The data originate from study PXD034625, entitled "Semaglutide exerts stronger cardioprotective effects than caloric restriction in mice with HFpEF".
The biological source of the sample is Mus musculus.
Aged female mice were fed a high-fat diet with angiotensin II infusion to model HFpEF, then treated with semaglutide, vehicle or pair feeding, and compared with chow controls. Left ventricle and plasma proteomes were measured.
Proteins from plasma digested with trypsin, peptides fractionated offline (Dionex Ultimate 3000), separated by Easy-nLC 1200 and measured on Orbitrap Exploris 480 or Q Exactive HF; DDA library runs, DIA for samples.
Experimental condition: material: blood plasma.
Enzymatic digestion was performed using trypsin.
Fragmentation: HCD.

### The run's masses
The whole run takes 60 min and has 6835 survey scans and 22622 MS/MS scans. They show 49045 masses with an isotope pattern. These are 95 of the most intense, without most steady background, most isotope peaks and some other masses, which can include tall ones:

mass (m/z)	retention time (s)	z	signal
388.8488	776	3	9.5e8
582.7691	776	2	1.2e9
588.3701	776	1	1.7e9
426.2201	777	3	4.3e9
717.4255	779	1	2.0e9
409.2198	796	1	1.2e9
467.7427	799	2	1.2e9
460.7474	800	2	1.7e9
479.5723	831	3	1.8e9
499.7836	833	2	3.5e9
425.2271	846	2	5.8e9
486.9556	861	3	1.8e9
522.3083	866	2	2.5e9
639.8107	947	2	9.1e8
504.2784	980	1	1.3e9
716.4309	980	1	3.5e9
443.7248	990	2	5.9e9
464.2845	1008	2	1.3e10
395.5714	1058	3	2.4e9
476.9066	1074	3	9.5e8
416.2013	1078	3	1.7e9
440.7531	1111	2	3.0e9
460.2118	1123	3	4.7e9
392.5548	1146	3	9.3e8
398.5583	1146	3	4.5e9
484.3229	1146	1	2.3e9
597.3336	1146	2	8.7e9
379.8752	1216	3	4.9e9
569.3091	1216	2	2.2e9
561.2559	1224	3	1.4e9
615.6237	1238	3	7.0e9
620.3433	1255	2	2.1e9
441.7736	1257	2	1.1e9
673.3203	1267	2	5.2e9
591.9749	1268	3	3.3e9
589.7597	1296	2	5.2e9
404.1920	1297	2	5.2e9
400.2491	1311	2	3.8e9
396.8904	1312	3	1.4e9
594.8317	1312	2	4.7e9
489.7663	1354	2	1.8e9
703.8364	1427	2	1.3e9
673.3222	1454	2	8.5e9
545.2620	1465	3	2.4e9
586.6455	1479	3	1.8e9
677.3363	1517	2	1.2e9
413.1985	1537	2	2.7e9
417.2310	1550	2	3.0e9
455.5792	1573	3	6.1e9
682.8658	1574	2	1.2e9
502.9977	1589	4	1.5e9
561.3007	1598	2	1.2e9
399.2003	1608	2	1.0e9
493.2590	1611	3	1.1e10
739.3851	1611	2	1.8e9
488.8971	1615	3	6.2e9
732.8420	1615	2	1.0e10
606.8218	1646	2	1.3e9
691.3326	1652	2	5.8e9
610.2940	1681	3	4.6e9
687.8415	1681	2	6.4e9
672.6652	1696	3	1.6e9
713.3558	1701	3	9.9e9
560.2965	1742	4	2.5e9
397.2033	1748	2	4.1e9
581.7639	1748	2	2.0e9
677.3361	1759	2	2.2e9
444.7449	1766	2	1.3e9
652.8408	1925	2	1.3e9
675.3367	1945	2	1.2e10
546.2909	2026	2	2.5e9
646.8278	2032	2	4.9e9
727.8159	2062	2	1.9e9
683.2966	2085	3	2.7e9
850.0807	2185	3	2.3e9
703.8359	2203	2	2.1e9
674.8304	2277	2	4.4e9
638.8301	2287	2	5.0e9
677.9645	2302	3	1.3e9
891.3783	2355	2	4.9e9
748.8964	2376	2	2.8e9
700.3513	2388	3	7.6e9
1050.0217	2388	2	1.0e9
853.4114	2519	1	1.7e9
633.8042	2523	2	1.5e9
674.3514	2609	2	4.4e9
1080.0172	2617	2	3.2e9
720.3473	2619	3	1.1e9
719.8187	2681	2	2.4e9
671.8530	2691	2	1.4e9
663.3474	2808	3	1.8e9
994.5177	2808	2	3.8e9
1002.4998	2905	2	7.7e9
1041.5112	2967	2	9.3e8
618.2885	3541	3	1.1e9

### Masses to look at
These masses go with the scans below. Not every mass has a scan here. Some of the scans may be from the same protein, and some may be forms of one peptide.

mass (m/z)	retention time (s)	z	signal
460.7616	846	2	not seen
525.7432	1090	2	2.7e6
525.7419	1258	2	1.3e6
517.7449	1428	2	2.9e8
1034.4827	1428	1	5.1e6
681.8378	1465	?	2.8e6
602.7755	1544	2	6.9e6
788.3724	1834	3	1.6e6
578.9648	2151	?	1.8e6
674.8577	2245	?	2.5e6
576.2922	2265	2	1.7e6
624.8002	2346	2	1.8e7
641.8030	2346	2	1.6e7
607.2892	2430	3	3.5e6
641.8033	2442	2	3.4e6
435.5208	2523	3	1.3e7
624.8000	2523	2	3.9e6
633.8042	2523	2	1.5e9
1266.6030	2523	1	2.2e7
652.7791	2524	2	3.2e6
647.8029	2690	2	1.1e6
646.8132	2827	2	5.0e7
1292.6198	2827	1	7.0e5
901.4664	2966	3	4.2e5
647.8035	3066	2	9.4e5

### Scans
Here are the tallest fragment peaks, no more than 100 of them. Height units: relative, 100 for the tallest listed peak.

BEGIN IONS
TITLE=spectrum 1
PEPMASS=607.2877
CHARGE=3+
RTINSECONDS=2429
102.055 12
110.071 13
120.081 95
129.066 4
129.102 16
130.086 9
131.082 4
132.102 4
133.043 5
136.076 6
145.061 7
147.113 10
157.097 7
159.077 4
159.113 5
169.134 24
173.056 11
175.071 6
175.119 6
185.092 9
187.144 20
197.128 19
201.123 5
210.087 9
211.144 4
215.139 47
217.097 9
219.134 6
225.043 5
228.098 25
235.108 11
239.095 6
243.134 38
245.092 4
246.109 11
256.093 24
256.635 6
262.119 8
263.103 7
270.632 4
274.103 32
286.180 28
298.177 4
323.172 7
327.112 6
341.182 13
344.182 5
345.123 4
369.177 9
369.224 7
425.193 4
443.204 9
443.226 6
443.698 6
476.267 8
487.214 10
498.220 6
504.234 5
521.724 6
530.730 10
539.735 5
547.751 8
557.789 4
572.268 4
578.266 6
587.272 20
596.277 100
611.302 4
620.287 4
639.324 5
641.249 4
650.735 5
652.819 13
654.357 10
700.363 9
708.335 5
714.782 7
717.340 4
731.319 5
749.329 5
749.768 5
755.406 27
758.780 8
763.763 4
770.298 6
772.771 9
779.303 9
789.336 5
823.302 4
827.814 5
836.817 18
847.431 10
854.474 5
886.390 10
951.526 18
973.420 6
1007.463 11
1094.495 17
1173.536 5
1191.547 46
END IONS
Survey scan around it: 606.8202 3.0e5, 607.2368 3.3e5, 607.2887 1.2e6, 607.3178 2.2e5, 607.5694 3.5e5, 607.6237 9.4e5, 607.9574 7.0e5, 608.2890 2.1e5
First choice: DGTIEIPSC[+57.0215]FKEHSSL
ID confidence: near certain, 99%
From: Beta-2-glycoprotein 1 (Apoh, Q01339)
Explained peaks: 596.28 is y10^2; 120.08 is F immonium; 215.14 is TI internal; 1191.55 is y10; 243.13 is IE internal; 274.10 is b3; 256.09 is b3-18; 587.27 is y10-18^2; 187.14 is TI-28 internal; 197.13 is TI-18 internal; 1094.50 is y9; 110.07 is H immonium; 652.82 is y11^2; 102.06 is E immonium; 173.06 is b2; 246.11 is a3; 1007.46 is y8; 847.43 is y7; 185.09 is PS internal; 369.18 is b4-18; 700.36 is y6; 547.75 is y9^2; 157.10 is PS-28 internal; 145.06 is a2; 219.13 is y2; 498.22 is b5-18; 443.23 is y4; 175.07 is SS internal; 327.11 is PSC[+57.0215]-18 internal; 504.23 is y8^2; 749.33 is PSC[+57.0215]FKE internal; 1173.54 is y10-18; 133.04 is C(cam) immonium; 708.34 is y12-18^2; 201.12 is y2-18; 344.18 is TIE internal; 611.30 is b6-18; 345.12 is PSC[+57.0215] internal; 572.27 is y5; 132.10 is y1; 620.29 is PSC[+57.0215]FK internal; 717.34 is y12^2; 298.18 is IPS internal; 159.08 is GT internal; 131.08 is GT-28 internal; 211.14 is IP internal

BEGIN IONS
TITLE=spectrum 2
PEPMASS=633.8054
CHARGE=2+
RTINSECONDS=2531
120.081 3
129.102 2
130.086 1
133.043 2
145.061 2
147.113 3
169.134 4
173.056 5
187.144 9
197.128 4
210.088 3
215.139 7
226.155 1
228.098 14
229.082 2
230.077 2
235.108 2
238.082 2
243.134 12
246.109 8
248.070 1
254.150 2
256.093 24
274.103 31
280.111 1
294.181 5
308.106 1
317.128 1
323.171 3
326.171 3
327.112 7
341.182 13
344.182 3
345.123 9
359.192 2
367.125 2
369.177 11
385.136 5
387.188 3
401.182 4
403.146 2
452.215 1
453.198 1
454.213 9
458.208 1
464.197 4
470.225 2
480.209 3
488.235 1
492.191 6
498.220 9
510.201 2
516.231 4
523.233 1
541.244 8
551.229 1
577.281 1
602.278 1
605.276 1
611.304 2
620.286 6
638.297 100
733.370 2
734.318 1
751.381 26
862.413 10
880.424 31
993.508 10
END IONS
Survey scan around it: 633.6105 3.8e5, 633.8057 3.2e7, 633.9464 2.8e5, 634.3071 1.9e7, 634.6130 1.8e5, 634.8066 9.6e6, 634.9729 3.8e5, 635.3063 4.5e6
Compared with scan 1, the neutral mass is about 553.25 Da lighter. The peaks in common include scan 1's b2 and b3. Shifted by that mass: that scan's y6 to 147.11 (y1 here), y7 to 294.18 (y2 here), y8 to 454.21 (y3 here), y9 to 541.24 (y4 here), y10 to 638.30 (y5 here).
First choice: DGTIEIPSC[+57.0215]FK
ID confidence: near certain, 99%
From: Beta-2-glycoprotein 1 (Apoh, Q01339)
Explained peaks: 638.30 is y5; 274.10 is b3; 880.42 is y7; 751.38 is y6; 256.09 is b3-18; 243.13 is IE internal; 369.18 is b4-18; 862.41 is y7-18; 993.51 is y8; 498.22 is b5-18; 345.12 is PSC[+57.0215] internal; 187.14 is TI-28 internal; 454.21 is y3; 541.24 is y4; 246.11 is a3; 215.14 is TI internal; 327.11 is PSC[+57.0215]-18 internal; 620.29 is y5-18; 492.19 is PSC[+57.0215]F internal; 173.06 is b2; 294.18 is y2; 516.23 is b5; 197.13 is TI-18 internal; 387.19 is b4; 147.11 is y1; 120.08 is F immonium; 326.17 is TIE-18 internal; 344.18 is TIE internal; 129.10 is y1-18; 733.37 is y6-18; 359.19 is a4; 611.30 is b6-18; 145.06 is a2; 133.04 is C(cam) immonium; 488.24 is a5; 280.11 is C[+57.0215]F-28 internal; 130.09 is y1-17; 308.11 is C[+57.0215]F internal; 523.23 is y4-18; 248.07 is SC[+57.0215] internal; 458.21 is IPSC[+57.0215] internal

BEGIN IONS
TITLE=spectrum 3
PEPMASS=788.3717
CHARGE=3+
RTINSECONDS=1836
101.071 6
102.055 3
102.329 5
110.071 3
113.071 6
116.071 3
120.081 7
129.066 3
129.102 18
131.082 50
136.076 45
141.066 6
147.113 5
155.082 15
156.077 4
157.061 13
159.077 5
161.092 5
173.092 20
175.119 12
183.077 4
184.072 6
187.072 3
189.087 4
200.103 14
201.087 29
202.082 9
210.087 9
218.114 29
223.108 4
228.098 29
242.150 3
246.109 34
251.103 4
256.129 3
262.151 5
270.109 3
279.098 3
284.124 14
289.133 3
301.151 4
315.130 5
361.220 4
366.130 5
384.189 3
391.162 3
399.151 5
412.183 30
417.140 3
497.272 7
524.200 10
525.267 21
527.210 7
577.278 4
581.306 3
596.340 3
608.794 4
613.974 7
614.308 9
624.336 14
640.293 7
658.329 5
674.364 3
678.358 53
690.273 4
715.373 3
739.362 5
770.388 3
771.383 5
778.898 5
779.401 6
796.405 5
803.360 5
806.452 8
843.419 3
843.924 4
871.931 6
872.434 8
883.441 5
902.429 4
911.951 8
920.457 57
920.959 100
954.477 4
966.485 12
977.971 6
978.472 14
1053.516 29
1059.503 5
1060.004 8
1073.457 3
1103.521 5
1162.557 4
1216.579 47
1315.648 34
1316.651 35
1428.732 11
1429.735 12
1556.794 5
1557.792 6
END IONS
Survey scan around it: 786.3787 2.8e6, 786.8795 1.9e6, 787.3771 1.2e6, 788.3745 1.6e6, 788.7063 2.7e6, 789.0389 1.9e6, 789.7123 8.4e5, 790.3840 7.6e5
First choice: [+57.0215]-TSYDPGEQIVYSC[+57.0215]KPGYVSR
ID confidence: very likely, 85%
Lower-ranked matches: anything else [long shot, 15%]
From: Beta-2-glycoprotein 1 (Apoh, Q01339)
Explained peaks: 920.96 is y16^2 isotope; 920.46 is y16^2; 678.36 is y6; 131.08 is a1; 1216.58 is y10; 136.08 is Y immonium; 1316.65 is y11 isotope; 1315.65 is y11; 246.11 is b2; 412.18 is PGEQ internal; 228.10 is b2-18; 1053.52 is y9; 218.11 is a2; 525.27 is PGEQI internal; 155.08 is PG internal; 284.12 is PGE internal; 978.47 is y17^2 isotope; 624.34 is PGEQIV internal; 175.12 is y1; 966.49 is y8; 1429.74 is y12 isotope; 1428.73 is y12; 524.20 is b4; 872.43 is y15^2 isotope; 1060.00 is y18^2 isotope; 806.45 is y7; 911.95 is y16-17^2; 779.40 is y13^2 isotope; 101.07 is Q immonium; 977.97 is y17^2; 871.93 is y15^2; 1557.79 is y13 isotope; 262.15 is y2; 159.08 is b1; 778.90 is y13^2; 658.33 is y11^2; 366.13 is SYD internal; 315.13 is GEQ internal; 1556.79 is y13; 1059.50 is y18^2; 399.15 is DPGE internal; 251.10 is SY internal; 608.79 is y10^2; 223.11 is SY-28 internal; 361.22 is y3; 843.92 is y14^2 isotope; 770.39 is y13-17^2; 270.11 is DPG internal; 279.10 is YD internal; 391.16 is b3-18; 187.07 is GE internal; 581.31 is y5; 102.06 is E immonium; 843.42 is y14^2; 289.13 is C[+57.0215]K internal; 242.15 is QI internal

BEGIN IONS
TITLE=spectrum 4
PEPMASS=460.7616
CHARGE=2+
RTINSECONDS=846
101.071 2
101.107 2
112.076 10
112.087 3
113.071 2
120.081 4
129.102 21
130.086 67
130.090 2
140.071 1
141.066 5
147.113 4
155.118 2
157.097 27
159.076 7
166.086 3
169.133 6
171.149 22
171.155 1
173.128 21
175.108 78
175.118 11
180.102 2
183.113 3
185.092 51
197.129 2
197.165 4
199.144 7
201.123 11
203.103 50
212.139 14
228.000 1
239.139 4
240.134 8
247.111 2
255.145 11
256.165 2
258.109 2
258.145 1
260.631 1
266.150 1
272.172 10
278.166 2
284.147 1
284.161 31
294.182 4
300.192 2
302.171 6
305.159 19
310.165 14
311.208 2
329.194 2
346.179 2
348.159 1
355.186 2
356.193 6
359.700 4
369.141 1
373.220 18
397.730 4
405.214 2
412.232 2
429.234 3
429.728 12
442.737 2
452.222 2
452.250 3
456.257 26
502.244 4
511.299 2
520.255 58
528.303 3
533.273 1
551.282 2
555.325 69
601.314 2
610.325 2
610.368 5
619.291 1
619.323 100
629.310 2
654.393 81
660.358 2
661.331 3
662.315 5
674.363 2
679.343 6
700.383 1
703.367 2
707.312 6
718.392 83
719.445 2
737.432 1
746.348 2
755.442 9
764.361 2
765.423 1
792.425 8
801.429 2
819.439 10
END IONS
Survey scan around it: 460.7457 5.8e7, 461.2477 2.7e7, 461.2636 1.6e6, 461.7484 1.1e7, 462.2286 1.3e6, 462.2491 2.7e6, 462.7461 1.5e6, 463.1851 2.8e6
First choice: KIQEQFK
ID confidence: very likely, 85%
Lower-ranked matches: anything else [long shot, 15%]
From: Beta-2-glycoprotein 1 (Apoh, Q01339)
Explained peaks: 130.09 is y1-17; 129.10 is y1-18; 792.43 is y6; 679.34 is y5; 662.32 is y5-17; 120.08 is F immonium; 147.11 is y1; 294.18 is y2; 661.33 is y5-18; 452.25 is precursor-17^2; 551.28 is y4; 101.07 is Q immonium; 610.33 is b5-17; 101.11 is a1; 405.21 is y3-17; 533.27 is y4-18

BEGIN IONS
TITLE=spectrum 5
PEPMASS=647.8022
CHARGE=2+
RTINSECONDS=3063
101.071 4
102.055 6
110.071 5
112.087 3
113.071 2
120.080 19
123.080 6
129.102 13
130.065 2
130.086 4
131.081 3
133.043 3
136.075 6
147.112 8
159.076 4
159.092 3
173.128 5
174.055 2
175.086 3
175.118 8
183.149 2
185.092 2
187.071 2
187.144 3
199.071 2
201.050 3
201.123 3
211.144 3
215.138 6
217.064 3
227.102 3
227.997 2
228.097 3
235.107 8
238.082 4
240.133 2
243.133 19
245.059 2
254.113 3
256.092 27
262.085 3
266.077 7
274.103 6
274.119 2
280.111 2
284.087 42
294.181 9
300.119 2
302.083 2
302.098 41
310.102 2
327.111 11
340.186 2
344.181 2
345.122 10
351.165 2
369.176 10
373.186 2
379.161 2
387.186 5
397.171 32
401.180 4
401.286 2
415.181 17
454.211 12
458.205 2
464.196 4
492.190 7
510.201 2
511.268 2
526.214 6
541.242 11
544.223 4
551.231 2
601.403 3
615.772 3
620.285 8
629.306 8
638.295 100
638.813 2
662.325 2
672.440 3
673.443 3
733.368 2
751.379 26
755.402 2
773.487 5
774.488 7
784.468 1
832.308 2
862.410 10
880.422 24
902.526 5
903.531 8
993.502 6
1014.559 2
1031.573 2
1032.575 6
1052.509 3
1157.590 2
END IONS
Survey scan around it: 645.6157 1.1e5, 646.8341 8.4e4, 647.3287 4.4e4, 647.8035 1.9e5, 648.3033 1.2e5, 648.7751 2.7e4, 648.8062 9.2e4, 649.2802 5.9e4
Compared with scan 2, the neutral mass is about 27.99 Da heavier. Shared peaks include scan 2's y1, y2, y3, y4, y5, y6, y7 and y8. Moved by the same mass: scan 2's b2 to 201.05, b3 to 302.10, b4 to 415.18, b5 to 544.22.
First choice: [+27.9949]-DGTIEIPSC[+57.0215]FK
ID confidence: very likely, 85%
Lower-ranked matches: anything else [long shot, 15%]
From: Beta-2-glycoprotein 1 (Apoh, Q01339)
Explained peaks: 638.30 is y5; 284.09 is b3-18; 302.10 is b3; 397.17 is b4-18; 751.38 is y6; 880.42 is y7; 243.13 is IE internal; 120.08 is F immonium; 415.18 is b4; 129.10 is y1-18; 454.21 is y3; 327.11 is PSC[+57.0215]-18 internal; 541.24 is y4; 345.12 is PSC[+57.0215] internal; 862.41 is y7-18; 294.18 is y2; 147.11 is y1; 620.29 is y5-18; 492.19 is PSC[+57.0215]F internal; 993.50 is y8; 215.14 is TI internal; 274.10 is a3; 102.06 is E immonium; 526.21 is b5-18; 387.19 is a4; 544.22 is b5; 159.08 is GT internal; 130.09 is y1-17; 211.14 is IP internal; 133.04 is C(cam) immonium; 187.14 is TI-28 internal; 201.05 is b2; 131.08 is GT-28 internal; 183.15 is IP-28 internal; 344.18 is TIE internal; 340.19 is EIP internal; 733.37 is y6-18; 185.09 is PS internal; 458.21 is IPSC[+57.0215] internal

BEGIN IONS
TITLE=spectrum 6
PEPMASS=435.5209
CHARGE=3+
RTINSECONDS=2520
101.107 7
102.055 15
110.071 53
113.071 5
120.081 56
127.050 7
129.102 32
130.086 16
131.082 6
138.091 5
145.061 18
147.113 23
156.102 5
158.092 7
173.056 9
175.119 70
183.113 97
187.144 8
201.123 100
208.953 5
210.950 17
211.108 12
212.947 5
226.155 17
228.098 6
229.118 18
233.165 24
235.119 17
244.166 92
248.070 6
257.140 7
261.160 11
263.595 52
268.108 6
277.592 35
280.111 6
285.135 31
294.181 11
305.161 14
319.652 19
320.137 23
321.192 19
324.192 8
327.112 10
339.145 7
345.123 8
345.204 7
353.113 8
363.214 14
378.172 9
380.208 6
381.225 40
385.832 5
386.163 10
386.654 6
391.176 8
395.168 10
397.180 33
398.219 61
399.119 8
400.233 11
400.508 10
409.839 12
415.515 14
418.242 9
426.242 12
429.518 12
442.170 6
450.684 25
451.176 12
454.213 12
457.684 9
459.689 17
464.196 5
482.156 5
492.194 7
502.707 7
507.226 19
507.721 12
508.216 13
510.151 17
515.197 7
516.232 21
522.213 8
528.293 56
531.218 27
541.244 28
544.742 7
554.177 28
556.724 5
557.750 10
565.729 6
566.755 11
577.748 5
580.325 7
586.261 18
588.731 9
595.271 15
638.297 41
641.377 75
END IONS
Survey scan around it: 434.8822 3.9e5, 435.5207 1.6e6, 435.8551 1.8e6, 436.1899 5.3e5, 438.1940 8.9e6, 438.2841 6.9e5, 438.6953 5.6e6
Against scan 2, the neutral mass is about 37.94 Da heavier. Shared peaks include scan 2's b2, y1, y2, y3, y4 and y5. Shifted by that mass: scan 2's b5 to 554.18.
First choice: DGTIEIPSC[+57.0215]FK, carrying a calcium ion in place of two protons (+37.947 Da) at an undetermined site
ID confidence: very likely, 90%
From: Beta-2-glycoprotein 1 (Apoh, Q01339)
Explained peaks: 120.08 is F immonium; 638.30 is y5; 397.18 is y10^3; 129.10 is y1-18; 554.18 is b5; 541.24 is y4; 450.68 is y7-18^2; 147.11 is y1; 516.23 is y8^2; 319.65 is y5^2; 507.23 is y8-18^2; 586.26 is y10-18^2; 145.06 is a2; 459.69 is y7^2; 130.09 is y1-17; 595.27 is y10^2; 454.21 is y3; 507.72 is y8-17^2; 451.18 is y7-17^2; 429.52 is precursor-18^3; 294.18 is y2; 566.76 is y9^2; 327.11 is PSC[+57.0215]-18 internal; 557.75 is y9-18^2; 173.06 is b2; 378.17 is y9^3; 345.12 is PSC[+57.0215] internal; 101.11 is K immonium; 492.19 is PSC[+57.0215]F internal

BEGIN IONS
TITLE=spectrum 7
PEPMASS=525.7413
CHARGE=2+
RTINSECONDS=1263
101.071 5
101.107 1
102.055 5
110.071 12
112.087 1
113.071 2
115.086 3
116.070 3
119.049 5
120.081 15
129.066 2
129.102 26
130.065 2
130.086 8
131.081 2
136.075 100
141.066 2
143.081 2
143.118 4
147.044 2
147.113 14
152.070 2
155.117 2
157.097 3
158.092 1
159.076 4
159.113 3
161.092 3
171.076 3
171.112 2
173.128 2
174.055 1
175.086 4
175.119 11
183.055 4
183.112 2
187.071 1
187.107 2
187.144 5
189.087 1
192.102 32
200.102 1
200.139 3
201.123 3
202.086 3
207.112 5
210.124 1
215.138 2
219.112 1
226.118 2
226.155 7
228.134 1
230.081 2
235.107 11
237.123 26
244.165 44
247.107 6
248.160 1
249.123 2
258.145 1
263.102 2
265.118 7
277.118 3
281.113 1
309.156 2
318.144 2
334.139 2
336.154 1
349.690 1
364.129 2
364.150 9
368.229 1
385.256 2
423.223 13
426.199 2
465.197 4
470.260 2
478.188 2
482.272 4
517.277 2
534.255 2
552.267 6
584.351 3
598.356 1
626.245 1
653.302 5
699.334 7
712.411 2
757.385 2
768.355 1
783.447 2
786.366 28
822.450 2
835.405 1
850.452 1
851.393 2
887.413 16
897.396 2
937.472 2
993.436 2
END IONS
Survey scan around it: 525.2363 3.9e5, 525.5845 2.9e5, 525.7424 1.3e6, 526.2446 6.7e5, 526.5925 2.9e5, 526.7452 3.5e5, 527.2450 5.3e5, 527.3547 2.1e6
First choice: no confident match

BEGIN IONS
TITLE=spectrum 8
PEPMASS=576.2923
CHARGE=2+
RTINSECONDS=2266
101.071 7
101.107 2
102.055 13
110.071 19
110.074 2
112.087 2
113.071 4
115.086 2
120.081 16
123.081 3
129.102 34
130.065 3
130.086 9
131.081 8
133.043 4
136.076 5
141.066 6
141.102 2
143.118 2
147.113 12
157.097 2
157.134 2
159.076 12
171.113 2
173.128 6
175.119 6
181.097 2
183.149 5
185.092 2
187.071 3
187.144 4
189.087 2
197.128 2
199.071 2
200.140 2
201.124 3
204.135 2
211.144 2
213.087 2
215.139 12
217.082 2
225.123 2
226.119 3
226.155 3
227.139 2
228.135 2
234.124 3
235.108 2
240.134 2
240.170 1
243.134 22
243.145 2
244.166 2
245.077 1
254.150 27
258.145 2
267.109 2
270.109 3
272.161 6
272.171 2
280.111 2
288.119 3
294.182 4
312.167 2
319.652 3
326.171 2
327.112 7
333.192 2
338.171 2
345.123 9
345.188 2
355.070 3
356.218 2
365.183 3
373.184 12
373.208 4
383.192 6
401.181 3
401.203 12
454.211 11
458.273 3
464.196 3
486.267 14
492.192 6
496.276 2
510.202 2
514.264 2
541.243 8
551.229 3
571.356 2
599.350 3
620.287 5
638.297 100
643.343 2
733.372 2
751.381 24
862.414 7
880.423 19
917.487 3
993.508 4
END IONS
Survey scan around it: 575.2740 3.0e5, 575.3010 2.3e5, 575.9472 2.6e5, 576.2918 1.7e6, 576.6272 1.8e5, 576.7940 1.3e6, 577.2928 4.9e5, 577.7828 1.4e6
Compared with scan 2, this peptide measures about 115.03 Da lighter. The peaks in common include that scan's y1, y2, y3, y4, y5, y6, y7 and y8. Shifted by that mass: scan 2's b3 to 159.08 (b2 here), b4 to 272.16 (b3 here), b5 to 401.20 (b4 here).
First choice: GTIEIPSC[+57.0215]FK
ID confidence: near certain, 99%
From: Beta-2-glycoprotein 1 (Apoh, Q01339)
Explained peaks: 638.30 is y5; 129.10 is y1-18; 254.15 is b3-18; 751.38 is y6; 243.13 is IE internal; 880.42 is y7; 120.08 is F immonium; 102.06 is E immonium; 159.08 is b2; 401.20 is b4; 215.14 is TI internal; 147.11 is y1; 454.21 is y3; 345.12 is PSC[+57.0215] internal; 130.09 is y1-17; 131.08 is a2; 541.24 is y4; 862.41 is y7-18; 327.11 is PSC[+57.0215]-18 internal; 272.16 is b3; 492.19 is PSC[+57.0215]F internal; 383.19 is b4-18; 141.07 is b2-18; 620.29 is y5-18; 183.15 is IP-28 internal; 373.21 is a4; 133.04 is C(cam) immonium; 993.51 is y8; 187.14 is TI-28 internal; 294.18 is y2; 319.65 is y5^2; 356.22 is IEI internal; 244.17 is a3; 185.09 is PS internal; 733.37 is y6-18; 197.13 is TI-18 internal; 211.14 is IP internal; 101.11 is K immonium; 225.12 is IE-18 internal; 496.28 is b5-18; 157.10 is PS-28 internal

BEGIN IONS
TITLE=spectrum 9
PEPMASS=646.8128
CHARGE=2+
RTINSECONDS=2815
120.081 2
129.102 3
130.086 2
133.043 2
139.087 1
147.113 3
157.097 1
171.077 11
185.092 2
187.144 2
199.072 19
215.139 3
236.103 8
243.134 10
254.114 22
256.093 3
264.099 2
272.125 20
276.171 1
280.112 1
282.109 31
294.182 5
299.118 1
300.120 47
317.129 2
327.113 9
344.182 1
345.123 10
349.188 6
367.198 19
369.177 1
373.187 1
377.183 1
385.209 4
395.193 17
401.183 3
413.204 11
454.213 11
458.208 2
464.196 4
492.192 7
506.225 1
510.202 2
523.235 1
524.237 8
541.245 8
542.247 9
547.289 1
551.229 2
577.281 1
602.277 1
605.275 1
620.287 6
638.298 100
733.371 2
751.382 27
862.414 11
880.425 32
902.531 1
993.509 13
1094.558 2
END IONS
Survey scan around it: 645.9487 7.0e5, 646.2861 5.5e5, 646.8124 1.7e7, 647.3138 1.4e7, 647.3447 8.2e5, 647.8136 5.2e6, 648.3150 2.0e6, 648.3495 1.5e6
Against scan 2, the neutral mass is about 26.01 Da heavier. The peaks in common include that scan's y1, y2, y3, y4, y5, y6, y7 and y8. Shifted by that mass: scan 2's b2 to 199.07, b3 to 300.12, b4 to 413.20, b5 to 542.25.
First choice: [+26.0157]-DGTIEIPSC[+57.0215]FK
ID confidence: very likely, 85%
Lower-ranked matches: anything else [long shot, 15%]
From: Beta-2-glycoprotein 1 (Apoh, Q01339)
Explained peaks: 638.30 is y5; 300.12 is b3; 880.43 is y7; 282.11 is b3-18; 751.38 is y6; 272.13 is a3; 199.07 is b2; 395.19 is b4-18; 993.51 is y8; 454.21 is y3; 413.20 is b4; 171.08 is a2; 862.41 is y7-18; 345.12 is PSC[+57.0215] internal; 243.13 is IE internal; 542.25 is b5; 327.11 is PSC[+57.0215]-18 internal; 541.25 is y4; 524.24 is b5-18; 492.19 is PSC[+57.0215]F internal; 620.29 is y5-18; 294.18 is y2; 385.21 is a4; 215.14 is TI internal; 147.11 is y1; 129.10 is y1-18; 185.09 is PS internal; 1094.56 is y9; 187.14 is TI-28 internal; 120.08 is F immonium; 130.09 is y1-17; 133.04 is C(cam) immonium; 733.37 is y6-18; 458.21 is IPSC[+57.0215] internal; 523.24 is y4-18; 157.10 is PS-28 internal; 344.18 is TIE internal; 276.17 is y2-18

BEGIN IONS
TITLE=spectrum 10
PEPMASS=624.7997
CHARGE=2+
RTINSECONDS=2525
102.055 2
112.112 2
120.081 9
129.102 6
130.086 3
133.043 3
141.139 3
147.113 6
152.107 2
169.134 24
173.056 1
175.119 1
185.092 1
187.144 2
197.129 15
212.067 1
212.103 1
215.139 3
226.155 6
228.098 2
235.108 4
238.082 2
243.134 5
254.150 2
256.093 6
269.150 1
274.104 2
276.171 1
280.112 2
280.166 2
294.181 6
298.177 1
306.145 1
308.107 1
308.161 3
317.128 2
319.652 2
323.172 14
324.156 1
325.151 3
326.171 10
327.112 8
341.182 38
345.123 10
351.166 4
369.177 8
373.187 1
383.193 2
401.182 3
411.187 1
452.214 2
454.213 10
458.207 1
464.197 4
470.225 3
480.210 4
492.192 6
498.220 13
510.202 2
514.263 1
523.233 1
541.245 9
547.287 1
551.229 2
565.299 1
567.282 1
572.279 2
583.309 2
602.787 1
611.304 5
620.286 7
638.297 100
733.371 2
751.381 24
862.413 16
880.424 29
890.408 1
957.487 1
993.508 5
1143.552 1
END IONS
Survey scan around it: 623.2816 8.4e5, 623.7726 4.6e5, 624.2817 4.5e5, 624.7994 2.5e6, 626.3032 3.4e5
Against scan 2, this peptide measures about 18.01 Da lighter. Shared peaks include scan 2's y1, y2, y3, y4, y5, y6, y7 and y8. Shifted by that mass: scan 2's b3 to 256.09, b4 to 369.18, b5 to 498.22.
First choice: DGT[-18.0106]IEIPSC[+57.0215]FK
ID confidence: likely, 80%
Lower-ranked matches: D[-18.0106]GTIEIPSC[+57.0215]FK [long shot, 10%]
Too few site-determining ions to place the modification firmly.
From: Beta-2-glycoprotein 1 (Apoh, Q01339)
Explained peaks (best match): 638.30 is y5; 341.18 is a4; 880.42 is y7; 169.13 is T[-18.0106]I-28 internal; 751.38 is y6; 862.41 is y7-18; 197.13 is T[-18.0106]I internal; 498.22 is b5; 326.17 is T[-18.0106]IE internal; 454.21 is y3; 345.12 is PSC[+57.0215] internal; 541.25 is y4; 120.08 is F immonium; 327.11 is PSC[+57.0215]-18 internal; 369.18 is b4; 620.29 is y5-18; 492.19 is PSC[+57.0215]F internal; 129.10 is y1-18; 294.18 is y2; 256.09 is b3; 147.11 is y1; 993.51 is y8; 243.13 is IE internal; 611.30 is b6; 480.21 is b5-18; 351.17 is b4-18; 470.23 is a5; 133.04 is C(cam) immonium; 215.14 is IE-28 internal; 130.09 is y1-17; 308.16 is T[-18.0106]IE-18 internal; 280.17 is IPS-18 internal; 383.19 is GT[-18.0106]IE internal; 319.65 is y5^2; 102.06 is E immonium; 583.31 is a6; 733.37 is y6-18; 228.10 is a3; 254.15 is GT[-18.0106]I internal; 280.11 is C[+57.0215]F-28 internal; 238.08 is b3-18; 523.23 is y4-18; 185.09 is PS internal; 173.06 is b2; 567.28 is y10^2; 308.11 is C[+57.0215]F internal; 458.21 is IPSC[+57.0215] internal; 276.17 is y2-18; 298.18 is IPS internal

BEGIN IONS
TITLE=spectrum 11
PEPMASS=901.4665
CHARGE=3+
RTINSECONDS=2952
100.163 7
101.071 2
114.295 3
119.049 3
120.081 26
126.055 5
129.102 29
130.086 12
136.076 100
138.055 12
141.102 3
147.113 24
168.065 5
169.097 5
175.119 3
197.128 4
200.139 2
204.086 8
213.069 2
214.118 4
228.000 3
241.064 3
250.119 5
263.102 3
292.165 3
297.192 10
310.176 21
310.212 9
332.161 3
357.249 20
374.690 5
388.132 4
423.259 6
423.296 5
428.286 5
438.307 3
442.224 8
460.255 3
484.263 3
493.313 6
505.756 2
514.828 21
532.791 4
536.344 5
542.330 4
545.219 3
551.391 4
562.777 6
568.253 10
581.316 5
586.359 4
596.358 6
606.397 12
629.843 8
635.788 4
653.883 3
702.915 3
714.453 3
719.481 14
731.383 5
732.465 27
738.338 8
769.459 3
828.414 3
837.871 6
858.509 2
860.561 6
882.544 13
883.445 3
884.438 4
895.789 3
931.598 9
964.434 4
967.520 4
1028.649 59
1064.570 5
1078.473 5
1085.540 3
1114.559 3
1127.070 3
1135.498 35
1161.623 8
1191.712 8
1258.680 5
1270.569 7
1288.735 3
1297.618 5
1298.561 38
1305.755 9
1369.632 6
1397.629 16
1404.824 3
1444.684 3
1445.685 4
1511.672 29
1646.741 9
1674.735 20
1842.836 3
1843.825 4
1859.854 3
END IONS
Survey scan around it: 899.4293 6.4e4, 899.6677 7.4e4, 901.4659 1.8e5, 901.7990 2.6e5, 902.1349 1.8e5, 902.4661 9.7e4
First choice: C[+39.9949]PFPPRPENGYVNYPAKPVLLYK
ID confidence: likely, 75%
Lower-ranked matches: anything else [long shot, 25%]
From: Beta-2-glycoprotein 1 (Apoh, Q01339), if the peptide is right
Explained peaks: 136.08 is Y immonium; 1028.65 is y9; 1298.56 is b11; 1135.50 is b10; 129.10 is y1-18; 1511.67 is b13; 732.47 is y6; 120.08 is F immonium; 147.11 is y1; 310.18 is y2; 514.83 is y9^2; 1674.74 is b14; 1397.63 is b12; 130.09 is y1-17; 606.40 is PAKPVL internal; 297.19 is PAK internal; 568.25 is b10^2; 310.21 is PVL internal; 1646.74 is a14; 931.60 is y8; 1305.76 is y11; 1191.71 is y10; 738.34 is b6; 1270.57 is a11; 837.87 is b14^2; 493.31 is PAKPV internal; 860.56 is y7; 1369.63 is a12; 596.36 is y10^2; 423.26 is y3; 169.10 is PA internal; 1078.47 is b9; 423.30 is PVLL internal; 536.34 is y4; 1843.83 is b16 isotope; 964.43 is b8; 214.12 is VN internal; 586.36 is PVLLY internal; 197.13 is PV internal; 388.13 is b3; 1842.84 is b16; 1404.82 is y12; 292.17 is y2-18; 702.92 is y12^2; 141.10 is PA-28 internal; 241.06 is b2; 895.79 is precursor-17^3; 332.16 is YPA internal; 1288.74 is y11-17; 460.26 is YPAK internal; 438.31 is KPVL internal; 213.07 is a2; 200.14 is AK internal

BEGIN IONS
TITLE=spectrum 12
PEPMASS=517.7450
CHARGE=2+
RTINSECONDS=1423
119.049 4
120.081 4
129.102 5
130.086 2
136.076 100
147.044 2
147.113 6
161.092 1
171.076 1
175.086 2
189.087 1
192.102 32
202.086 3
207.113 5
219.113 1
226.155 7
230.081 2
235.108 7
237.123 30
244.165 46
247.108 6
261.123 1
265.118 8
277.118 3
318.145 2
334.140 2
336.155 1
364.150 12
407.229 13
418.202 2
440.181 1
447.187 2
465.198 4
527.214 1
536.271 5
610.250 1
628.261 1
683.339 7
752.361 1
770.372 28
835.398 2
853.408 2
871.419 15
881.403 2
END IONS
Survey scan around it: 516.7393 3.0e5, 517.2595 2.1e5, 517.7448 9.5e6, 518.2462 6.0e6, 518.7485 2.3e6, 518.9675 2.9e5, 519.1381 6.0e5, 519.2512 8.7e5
First choice: YTSFEYPK
ID confidence: near certain, 99%
From: Beta-2-glycoprotein 1 (Apoh, Q01339)
Explained peaks: 136.08 is Y immonium; 244.17 is y2; 237.12 is a2; 770.37 is y6; 871.42 is y7; 407.23 is y3; 364.15 is SFE internal; 265.12 is b2; 235.11 is SF internal; 683.34 is y5; 226.16 is y2-18; 247.11 is b2-18; 147.11 is y1; 129.10 is y1-18; 536.27 is y4; 207.11 is SF-28 internal; 120.08 is F immonium; 465.20 is TSFE internal; 277.12 is FE internal; 334.14 is b3-18; 318.15 is TSF-18 internal; 130.09 is y1-17; 853.41 is y7-18; 440.18 is FEY internal; 161.09 is TS-28 internal; 336.16 is TSF internal; 610.25 is b5-18; 628.26 is b5; 527.21 is SFEY internal; 189.09 is TS internal; 752.36 is y6-18; 171.08 is TS-18 internal; 261.12 is YP internal

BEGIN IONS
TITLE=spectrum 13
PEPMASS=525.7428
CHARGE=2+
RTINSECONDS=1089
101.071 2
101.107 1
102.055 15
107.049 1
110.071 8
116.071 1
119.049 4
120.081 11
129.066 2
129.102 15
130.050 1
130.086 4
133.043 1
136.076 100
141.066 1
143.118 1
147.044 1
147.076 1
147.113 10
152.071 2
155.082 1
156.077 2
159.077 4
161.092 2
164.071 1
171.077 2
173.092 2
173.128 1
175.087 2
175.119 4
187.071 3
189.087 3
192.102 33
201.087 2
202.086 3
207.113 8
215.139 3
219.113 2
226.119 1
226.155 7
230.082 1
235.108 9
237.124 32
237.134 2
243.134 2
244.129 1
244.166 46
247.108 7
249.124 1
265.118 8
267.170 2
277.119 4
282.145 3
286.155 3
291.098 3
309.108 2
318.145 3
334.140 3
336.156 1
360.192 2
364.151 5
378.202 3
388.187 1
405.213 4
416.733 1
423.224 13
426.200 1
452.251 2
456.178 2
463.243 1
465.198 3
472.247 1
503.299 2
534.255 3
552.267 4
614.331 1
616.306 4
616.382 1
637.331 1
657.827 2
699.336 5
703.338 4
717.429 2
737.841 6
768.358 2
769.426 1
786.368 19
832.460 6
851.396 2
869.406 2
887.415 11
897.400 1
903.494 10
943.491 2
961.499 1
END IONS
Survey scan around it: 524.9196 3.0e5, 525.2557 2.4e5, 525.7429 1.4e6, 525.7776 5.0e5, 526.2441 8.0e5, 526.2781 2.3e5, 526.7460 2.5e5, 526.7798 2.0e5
First choice: not identified

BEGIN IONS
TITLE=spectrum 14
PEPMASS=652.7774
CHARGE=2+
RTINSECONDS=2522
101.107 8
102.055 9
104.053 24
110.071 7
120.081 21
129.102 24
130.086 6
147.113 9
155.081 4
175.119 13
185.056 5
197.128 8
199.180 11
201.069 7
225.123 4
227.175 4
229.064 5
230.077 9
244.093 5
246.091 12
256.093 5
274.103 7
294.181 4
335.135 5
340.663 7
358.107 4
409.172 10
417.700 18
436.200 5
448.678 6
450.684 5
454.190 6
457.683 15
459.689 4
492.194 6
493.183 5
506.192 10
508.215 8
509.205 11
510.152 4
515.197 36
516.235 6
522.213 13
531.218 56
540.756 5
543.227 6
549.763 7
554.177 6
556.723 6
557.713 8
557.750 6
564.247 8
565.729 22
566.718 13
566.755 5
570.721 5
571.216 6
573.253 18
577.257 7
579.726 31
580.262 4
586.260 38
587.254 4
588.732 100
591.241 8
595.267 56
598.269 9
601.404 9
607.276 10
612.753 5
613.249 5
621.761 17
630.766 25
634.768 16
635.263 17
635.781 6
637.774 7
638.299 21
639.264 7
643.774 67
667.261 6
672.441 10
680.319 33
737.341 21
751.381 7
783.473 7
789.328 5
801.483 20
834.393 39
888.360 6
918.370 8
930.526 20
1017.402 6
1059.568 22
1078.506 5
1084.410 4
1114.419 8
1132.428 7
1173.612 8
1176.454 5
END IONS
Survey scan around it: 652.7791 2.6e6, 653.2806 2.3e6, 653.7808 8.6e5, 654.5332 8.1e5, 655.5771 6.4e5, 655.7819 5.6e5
Same neutral mass as scan 6, at another charge and at about the same time. Recurring here: scan 6's b5, y1, y2, y5, y7^2, y8^2, y9^2 and y10^2.
First choice: DGTIEIPSC[+57.0215]FK, carrying a calcium ion in place of two protons (+37.947 Da) at an undetermined site
ID confidence: very likely, 90%
From: Beta-2-glycoprotein 1 (Apoh, Q01339)
Explained peaks: 643.77 is precursor-18^2; 595.27 is y10^2; 586.26 is y10-18^2; 129.10 is y1-18; 120.08 is F immonium; 638.30 is y5; 147.11 is y1; 918.37 is y7; 101.11 is K immonium; 274.10 is b3; 639.26 is a6; 751.38 is y6; 554.18 is b5; 130.09 is y1-17; 492.19 is PSC[+57.0215]F internal; 667.26 is b6; 516.24 is y8^2; 557.75 is y9-18^2; 436.20 is y3-18; 256.09 is b3-18; 566.76 is y9^2; 450.68 is y7-18^2; 294.18 is y2; 459.69 is y7^2

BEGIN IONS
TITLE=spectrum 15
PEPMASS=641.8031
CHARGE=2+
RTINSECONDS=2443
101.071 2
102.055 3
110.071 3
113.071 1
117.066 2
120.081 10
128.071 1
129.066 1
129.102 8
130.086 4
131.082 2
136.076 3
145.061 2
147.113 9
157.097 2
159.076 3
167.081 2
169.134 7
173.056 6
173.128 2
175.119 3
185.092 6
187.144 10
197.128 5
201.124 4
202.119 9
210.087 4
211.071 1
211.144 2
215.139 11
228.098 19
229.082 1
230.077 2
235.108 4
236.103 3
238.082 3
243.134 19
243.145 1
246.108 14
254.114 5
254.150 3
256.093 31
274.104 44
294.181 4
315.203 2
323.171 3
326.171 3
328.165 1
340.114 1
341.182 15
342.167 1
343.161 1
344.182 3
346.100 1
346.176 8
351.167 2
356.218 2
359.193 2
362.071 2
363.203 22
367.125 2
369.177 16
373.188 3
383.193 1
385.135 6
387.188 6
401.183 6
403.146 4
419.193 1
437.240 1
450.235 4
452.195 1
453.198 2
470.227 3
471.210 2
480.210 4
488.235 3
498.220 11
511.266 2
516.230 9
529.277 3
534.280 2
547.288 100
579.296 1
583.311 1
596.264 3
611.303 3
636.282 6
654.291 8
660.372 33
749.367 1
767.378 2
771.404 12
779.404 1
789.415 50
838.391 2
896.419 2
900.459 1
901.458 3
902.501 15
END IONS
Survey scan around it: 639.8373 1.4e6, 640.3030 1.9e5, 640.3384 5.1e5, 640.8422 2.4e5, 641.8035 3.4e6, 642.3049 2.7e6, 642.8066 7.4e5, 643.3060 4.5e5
Compared with scan 2, the neutral mass is about 16.00 Da heavier. Recurring here: scan 2's b2, b3, b4, b5, y1 and y2. Moved by the same mass: scan 2's y5 to 654.29, y6 to 767.38, y7 to 896.42.
First choice: DGTIEIP[+15.9949]SC[+57.0215]FK
ID confidence: likely, 75%
Lower-ranked matches: anything else [long shot, 25%]
From: Beta-2-glycoprotein 1 (Apoh, Q01339), if the peptide is right
Explained peaks: 274.10 is b3; 256.09 is b3-18; 369.18 is b4-18; 246.11 is a3; 498.22 is b5-18; 120.08 is F immonium; 147.11 is y1; 516.23 is b5; 654.29 is y5; 129.10 is y1-18; 636.28 is y5-18; 173.06 is b2; 387.19 is b4; 294.18 is y2; 130.09 is y1-17; 344.18 is TIE internal; 102.06 is E immonium; 611.30 is b6-18; 326.17 is TIE-18 internal; 488.24 is a5; 356.22 is IEI internal; 767.38 is y6; 359.19 is a4; 145.06 is a2; 896.42 is y7; 749.37 is y6-18

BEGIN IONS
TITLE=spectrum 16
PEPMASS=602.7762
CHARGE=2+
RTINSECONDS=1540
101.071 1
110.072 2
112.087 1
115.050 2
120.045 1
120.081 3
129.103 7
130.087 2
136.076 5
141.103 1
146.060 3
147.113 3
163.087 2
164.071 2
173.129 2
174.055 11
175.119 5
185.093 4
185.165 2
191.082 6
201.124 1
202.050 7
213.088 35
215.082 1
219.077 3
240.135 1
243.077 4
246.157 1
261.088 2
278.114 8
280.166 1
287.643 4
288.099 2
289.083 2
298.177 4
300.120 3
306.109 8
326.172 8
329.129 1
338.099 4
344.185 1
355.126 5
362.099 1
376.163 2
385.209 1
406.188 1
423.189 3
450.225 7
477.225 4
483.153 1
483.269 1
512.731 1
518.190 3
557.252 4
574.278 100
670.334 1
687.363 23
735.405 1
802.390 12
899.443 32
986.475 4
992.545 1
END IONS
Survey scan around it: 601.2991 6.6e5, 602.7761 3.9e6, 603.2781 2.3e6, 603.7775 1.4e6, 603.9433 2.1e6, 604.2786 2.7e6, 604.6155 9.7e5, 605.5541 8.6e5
First choice: W[+31.9898]SPDIPAC[+57.0215]AR
ID confidence: very likely, 90%
From: Beta-2-glycoprotein 1 (Apoh, Q01339)
Explained peaks: 574.28 is y5; 213.09 is PD internal; 899.44 is y8; 687.36 is y6; 802.39 is y7; 306.11 is b2; 278.11 is a2; 326.17 is PDI internal; 450.23 is y8^2; 191.08 is a1; 175.12 is y1; 185.09 is SP internal; 477.23 is y4; 287.64 is y5^2; 986.48 is y9; 557.25 is y5-17; 300.12 is SPD internal; 518.19 is b4; 288.10 is b2-18; 406.19 is y3; 112.09 is R-17 immonium; 329.13 is PAC[+57.0215] internal; 246.16 is y2; 344.19 is y6^2; 670.33 is y6-17

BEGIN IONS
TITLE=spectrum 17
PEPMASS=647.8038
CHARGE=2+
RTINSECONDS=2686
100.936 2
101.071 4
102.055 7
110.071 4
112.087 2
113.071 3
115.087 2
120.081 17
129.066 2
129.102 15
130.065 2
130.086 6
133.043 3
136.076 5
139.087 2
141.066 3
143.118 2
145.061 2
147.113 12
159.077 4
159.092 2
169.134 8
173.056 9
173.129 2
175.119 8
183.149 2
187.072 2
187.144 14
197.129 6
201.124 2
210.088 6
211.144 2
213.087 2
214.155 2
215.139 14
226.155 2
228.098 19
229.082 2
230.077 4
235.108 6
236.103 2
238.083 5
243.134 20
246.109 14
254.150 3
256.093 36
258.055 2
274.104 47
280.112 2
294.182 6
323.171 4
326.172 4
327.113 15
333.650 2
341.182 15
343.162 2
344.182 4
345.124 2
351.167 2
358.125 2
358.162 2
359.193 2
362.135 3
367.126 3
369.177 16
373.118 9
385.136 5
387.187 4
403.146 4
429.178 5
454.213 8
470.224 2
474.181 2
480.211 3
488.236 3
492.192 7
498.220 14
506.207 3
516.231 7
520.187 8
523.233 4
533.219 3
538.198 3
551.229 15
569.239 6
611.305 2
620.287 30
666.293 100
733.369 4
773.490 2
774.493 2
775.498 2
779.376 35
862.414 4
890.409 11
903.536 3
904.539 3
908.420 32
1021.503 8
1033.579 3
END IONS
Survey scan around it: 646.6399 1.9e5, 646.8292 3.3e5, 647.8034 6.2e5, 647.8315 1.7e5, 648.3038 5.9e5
The same precursor as scan 5, but 6 min earlier. A modification may sit on another residue here, which would move the fragments between the two sites. Shared peaks include scan 5's y1, y2 and y3.
First choice: DGTIEIPS[+27.9949]C[+57.0215]FK
ID confidence: very likely, 90%
From: Beta-2-glycoprotein 1 (Apoh, Q01339)
Explained peaks: 666.29 is y5; 274.10 is b3; 256.09 is b3-18; 779.38 is y6; 908.42 is y7; 243.13 is IE internal; 120.08 is F immonium; 369.18 is b4-18; 129.10 is y1-18; 551.23 is y4-18; 187.14 is TI-28 internal; 498.22 is b5-18; 215.14 is TI internal; 246.11 is a3; 147.11 is y1; 890.41 is y7-18; 173.06 is b2; 373.12 is PS[+27.9949]C[+57.0215] internal; 454.21 is y3; 1021.50 is y8; 520.19 is PS[+27.9949]C[+57.0215]F internal; 102.06 is E immonium; 516.23 is b5; 294.18 is y2; 130.09 is y1-17; 569.24 is y4; 197.13 is TI-18 internal; 387.19 is b4; 159.08 is GT internal; 326.17 is IPS[+27.9949] internal; 344.18 is TIE internal; 133.04 is C(cam) immonium; 488.24 is a5; 141.07 is GT-18 internal; 145.06 is a2; 183.15 is IP-28 internal; 359.19 is a4; 611.31 is b6-18; 211.14 is IP internal; 213.09 is PS[+27.9949] internal; 333.65 is y5^2

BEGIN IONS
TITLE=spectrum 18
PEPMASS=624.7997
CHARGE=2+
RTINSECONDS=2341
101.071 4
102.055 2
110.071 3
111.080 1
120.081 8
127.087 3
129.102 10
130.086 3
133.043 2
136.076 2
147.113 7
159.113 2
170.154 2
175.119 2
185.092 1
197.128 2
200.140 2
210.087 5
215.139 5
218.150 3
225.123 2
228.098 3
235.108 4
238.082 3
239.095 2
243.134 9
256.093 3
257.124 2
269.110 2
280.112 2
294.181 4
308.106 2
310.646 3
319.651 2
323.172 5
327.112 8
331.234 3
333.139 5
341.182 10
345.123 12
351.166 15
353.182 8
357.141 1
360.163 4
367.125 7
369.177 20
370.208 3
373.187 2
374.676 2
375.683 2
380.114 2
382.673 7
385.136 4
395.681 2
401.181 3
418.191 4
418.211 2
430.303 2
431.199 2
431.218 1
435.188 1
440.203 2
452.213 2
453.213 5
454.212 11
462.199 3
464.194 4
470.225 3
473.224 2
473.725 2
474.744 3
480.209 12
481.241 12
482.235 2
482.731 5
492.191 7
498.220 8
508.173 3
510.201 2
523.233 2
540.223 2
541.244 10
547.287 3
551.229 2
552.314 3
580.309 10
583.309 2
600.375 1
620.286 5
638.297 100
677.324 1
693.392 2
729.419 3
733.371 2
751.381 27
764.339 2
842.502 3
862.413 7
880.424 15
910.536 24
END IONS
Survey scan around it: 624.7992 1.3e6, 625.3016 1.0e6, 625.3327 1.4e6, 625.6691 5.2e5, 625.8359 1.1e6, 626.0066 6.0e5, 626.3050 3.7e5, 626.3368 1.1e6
Relative to scan 2, the neutral mass is about 18.01 Da lighter. The peaks in common include scan 2's y1, y2, y3, y4, y5, y6 and y7. Shifted by that mass: that scan's b3 to 256.09, b4 to 369.18, b5 to 498.22.
First choice: D[-18.0106]GTIEIPSC[+57.0215]FK
ID confidence: toss-up, 60%
Lower-ranked matches: DGT[-18.0106]IEIPSC[+57.0215]FK [long shot, 25%]
Too few site-determining ions to place the modification firmly.
From: Beta-2-glycoprotein 1 (Apoh, Q01339)
Explained peaks (best match): 638.30 is y5; 751.38 is y6; 369.18 is b4; 880.42 is y7; 351.17 is b4-18; 480.21 is b5-18; 345.12 is PSC[+57.0215] internal; 454.21 is y3; 129.10 is y1-18; 341.18 is a4; 541.24 is y4; 243.13 is IE internal; 498.22 is b5; 327.11 is PSC[+57.0215]-18 internal; 120.08 is F immonium; 147.11 is y1; 492.19 is PSC[+57.0215]F internal; 862.41 is y7-18; 620.29 is y5-18; 215.14 is TI internal; 294.18 is y2; 470.23 is a5; 310.65 is y5-18^2; 256.09 is b3; 130.09 is y1-17; 238.08 is b3-18; 228.10 is a3; 197.13 is TI-18 internal; 280.11 is C[+57.0215]F-28 internal; 133.04 is C(cam) immonium; 319.65 is y5^2; 523.23 is y4-18; 733.37 is y6-18; 102.06 is E immonium; 225.12 is IE-18 internal; 308.11 is C[+57.0215]F internal; 185.09 is PS internal

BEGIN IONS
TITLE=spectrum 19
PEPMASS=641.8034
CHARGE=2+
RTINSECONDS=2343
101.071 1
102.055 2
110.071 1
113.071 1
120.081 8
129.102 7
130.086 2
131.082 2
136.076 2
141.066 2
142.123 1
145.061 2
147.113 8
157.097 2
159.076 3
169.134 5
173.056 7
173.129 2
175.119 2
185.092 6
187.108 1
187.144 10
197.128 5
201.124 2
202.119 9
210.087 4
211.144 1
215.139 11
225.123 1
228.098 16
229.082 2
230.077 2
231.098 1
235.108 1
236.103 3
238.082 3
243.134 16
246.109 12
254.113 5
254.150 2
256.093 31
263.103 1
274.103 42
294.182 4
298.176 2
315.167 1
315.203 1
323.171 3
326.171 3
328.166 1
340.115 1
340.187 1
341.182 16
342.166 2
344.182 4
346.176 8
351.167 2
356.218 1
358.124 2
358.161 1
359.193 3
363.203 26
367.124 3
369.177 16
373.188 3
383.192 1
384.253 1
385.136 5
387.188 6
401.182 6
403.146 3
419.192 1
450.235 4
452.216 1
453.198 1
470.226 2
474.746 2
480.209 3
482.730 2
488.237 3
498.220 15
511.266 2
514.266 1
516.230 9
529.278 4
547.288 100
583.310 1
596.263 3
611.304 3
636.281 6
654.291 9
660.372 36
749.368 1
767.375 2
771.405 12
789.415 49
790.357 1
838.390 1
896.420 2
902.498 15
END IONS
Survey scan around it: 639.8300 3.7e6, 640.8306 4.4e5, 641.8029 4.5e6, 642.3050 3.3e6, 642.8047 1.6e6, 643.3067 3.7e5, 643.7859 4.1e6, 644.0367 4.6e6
Relative to scan 2, the neutral mass is about 16.00 Da heavier. Recurring here: that scan's b2, b3, b4, b5, y1 and y2. Shifted by that mass: scan 2's y5 to 654.29, y6 to 767.38, y7 to 896.42.
First choice: DGTIEIP[+15.9949]SC[+57.0215]FK
ID confidence: likely, 75%
Lower-ranked matches: anything else [long shot, 25%]
From: Beta-2-glycoprotein 1 (Apoh, Q01339), if the peptide is right
Explained peaks: 274.10 is b3; 256.09 is b3-18; 369.18 is b4-18; 498.22 is b5-18; 246.11 is a3; 654.29 is y5; 516.23 is b5; 120.08 is F immonium; 147.11 is y1; 129.10 is y1-18; 173.06 is b2; 636.28 is y5-18; 387.19 is b4; 294.18 is y2; 344.18 is TIE internal; 326.17 is TIE-18 internal; 611.30 is b6-18; 359.19 is a4; 488.24 is a5; 145.06 is a2; 130.09 is y1-17; 102.06 is E immonium; 896.42 is y7; 767.38 is y6; 356.22 is IEI internal; 749.37 is y6-18

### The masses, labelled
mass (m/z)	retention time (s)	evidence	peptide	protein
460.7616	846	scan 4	KIQEQFK	Apoh
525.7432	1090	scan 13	no label	-
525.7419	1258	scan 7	no label	-
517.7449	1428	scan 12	YTSFEYPK	Apoh
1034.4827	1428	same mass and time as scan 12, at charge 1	YTSFEYPK	Apoh
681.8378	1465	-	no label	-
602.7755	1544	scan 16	W[+31.9898]SPDIPAC[+57.0215]AR	Apoh
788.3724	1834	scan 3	[+57.0215]-TSYDPGEQIVYSC[+57.0215]KPGYVSR	Apoh
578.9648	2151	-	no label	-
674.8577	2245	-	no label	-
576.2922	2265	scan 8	GTIEIPSC[+57.0215]FK	Apoh
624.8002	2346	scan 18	D[-18.0106]GTIEIPSC[+57.0215]FK (site uncertain)	Apoh
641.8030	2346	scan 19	DGTIEIP[+15.9949]SC[+57.0215]FK (uncertain)	Apoh, if the peptide is right
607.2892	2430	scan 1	DGTIEIPSC[+57.0215]FKEHSSL	Apoh
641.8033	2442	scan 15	DGTIEIP[+15.9949]SC[+57.0215]FK (uncertain)	Apoh, if the peptide is right
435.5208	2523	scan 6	DGTIEIPSC[+57.0215]FK and a calcium ion in place of two protons (+37.947 Da), position not fixed by the fragments	Apoh
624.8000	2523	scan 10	DGT[-18.0106]IEIPSC[+57.0215]FK (site uncertain)	Apoh
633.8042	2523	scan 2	DGTIEIPSC[+57.0215]FK	Apoh
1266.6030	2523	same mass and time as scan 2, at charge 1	DGTIEIPSC[+57.0215]FK	Apoh
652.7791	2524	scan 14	DGTIEIPSC[+57.0215]FK plus a calcium ion in place of two protons (+37.947 Da), site not determined	Apoh
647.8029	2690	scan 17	DGTIEIPS[+27.9949]C[+57.0215]FK	Apoh
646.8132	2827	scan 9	[+26.0157]-DGTIEIPSC[+57.0215]FK	Apoh
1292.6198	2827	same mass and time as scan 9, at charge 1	[+26.0157]-DGTIEIPSC[+57.0215]FK	Apoh
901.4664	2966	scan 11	C[+39.9949]PFPPRPENGYVNYPAKPVLLYK (uncertain)	Apoh, if the peptide is right
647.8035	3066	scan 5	[+27.9949]-DGTIEIPSC[+57.0215]FK	Apoh

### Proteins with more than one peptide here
- Scans 1, 2, 3, 4, 5, 6, 8, 9, 10, 12, 14, 16, 17 and 18: 7 peptides of Beta-2-glycoprotein 1 (Apoh, Q01339). These scans cover residues 39-58, 97-104, 130-139, 281-287 and 317-332 of its 345 residues. Scans 11, 15 and 19 may belong here too.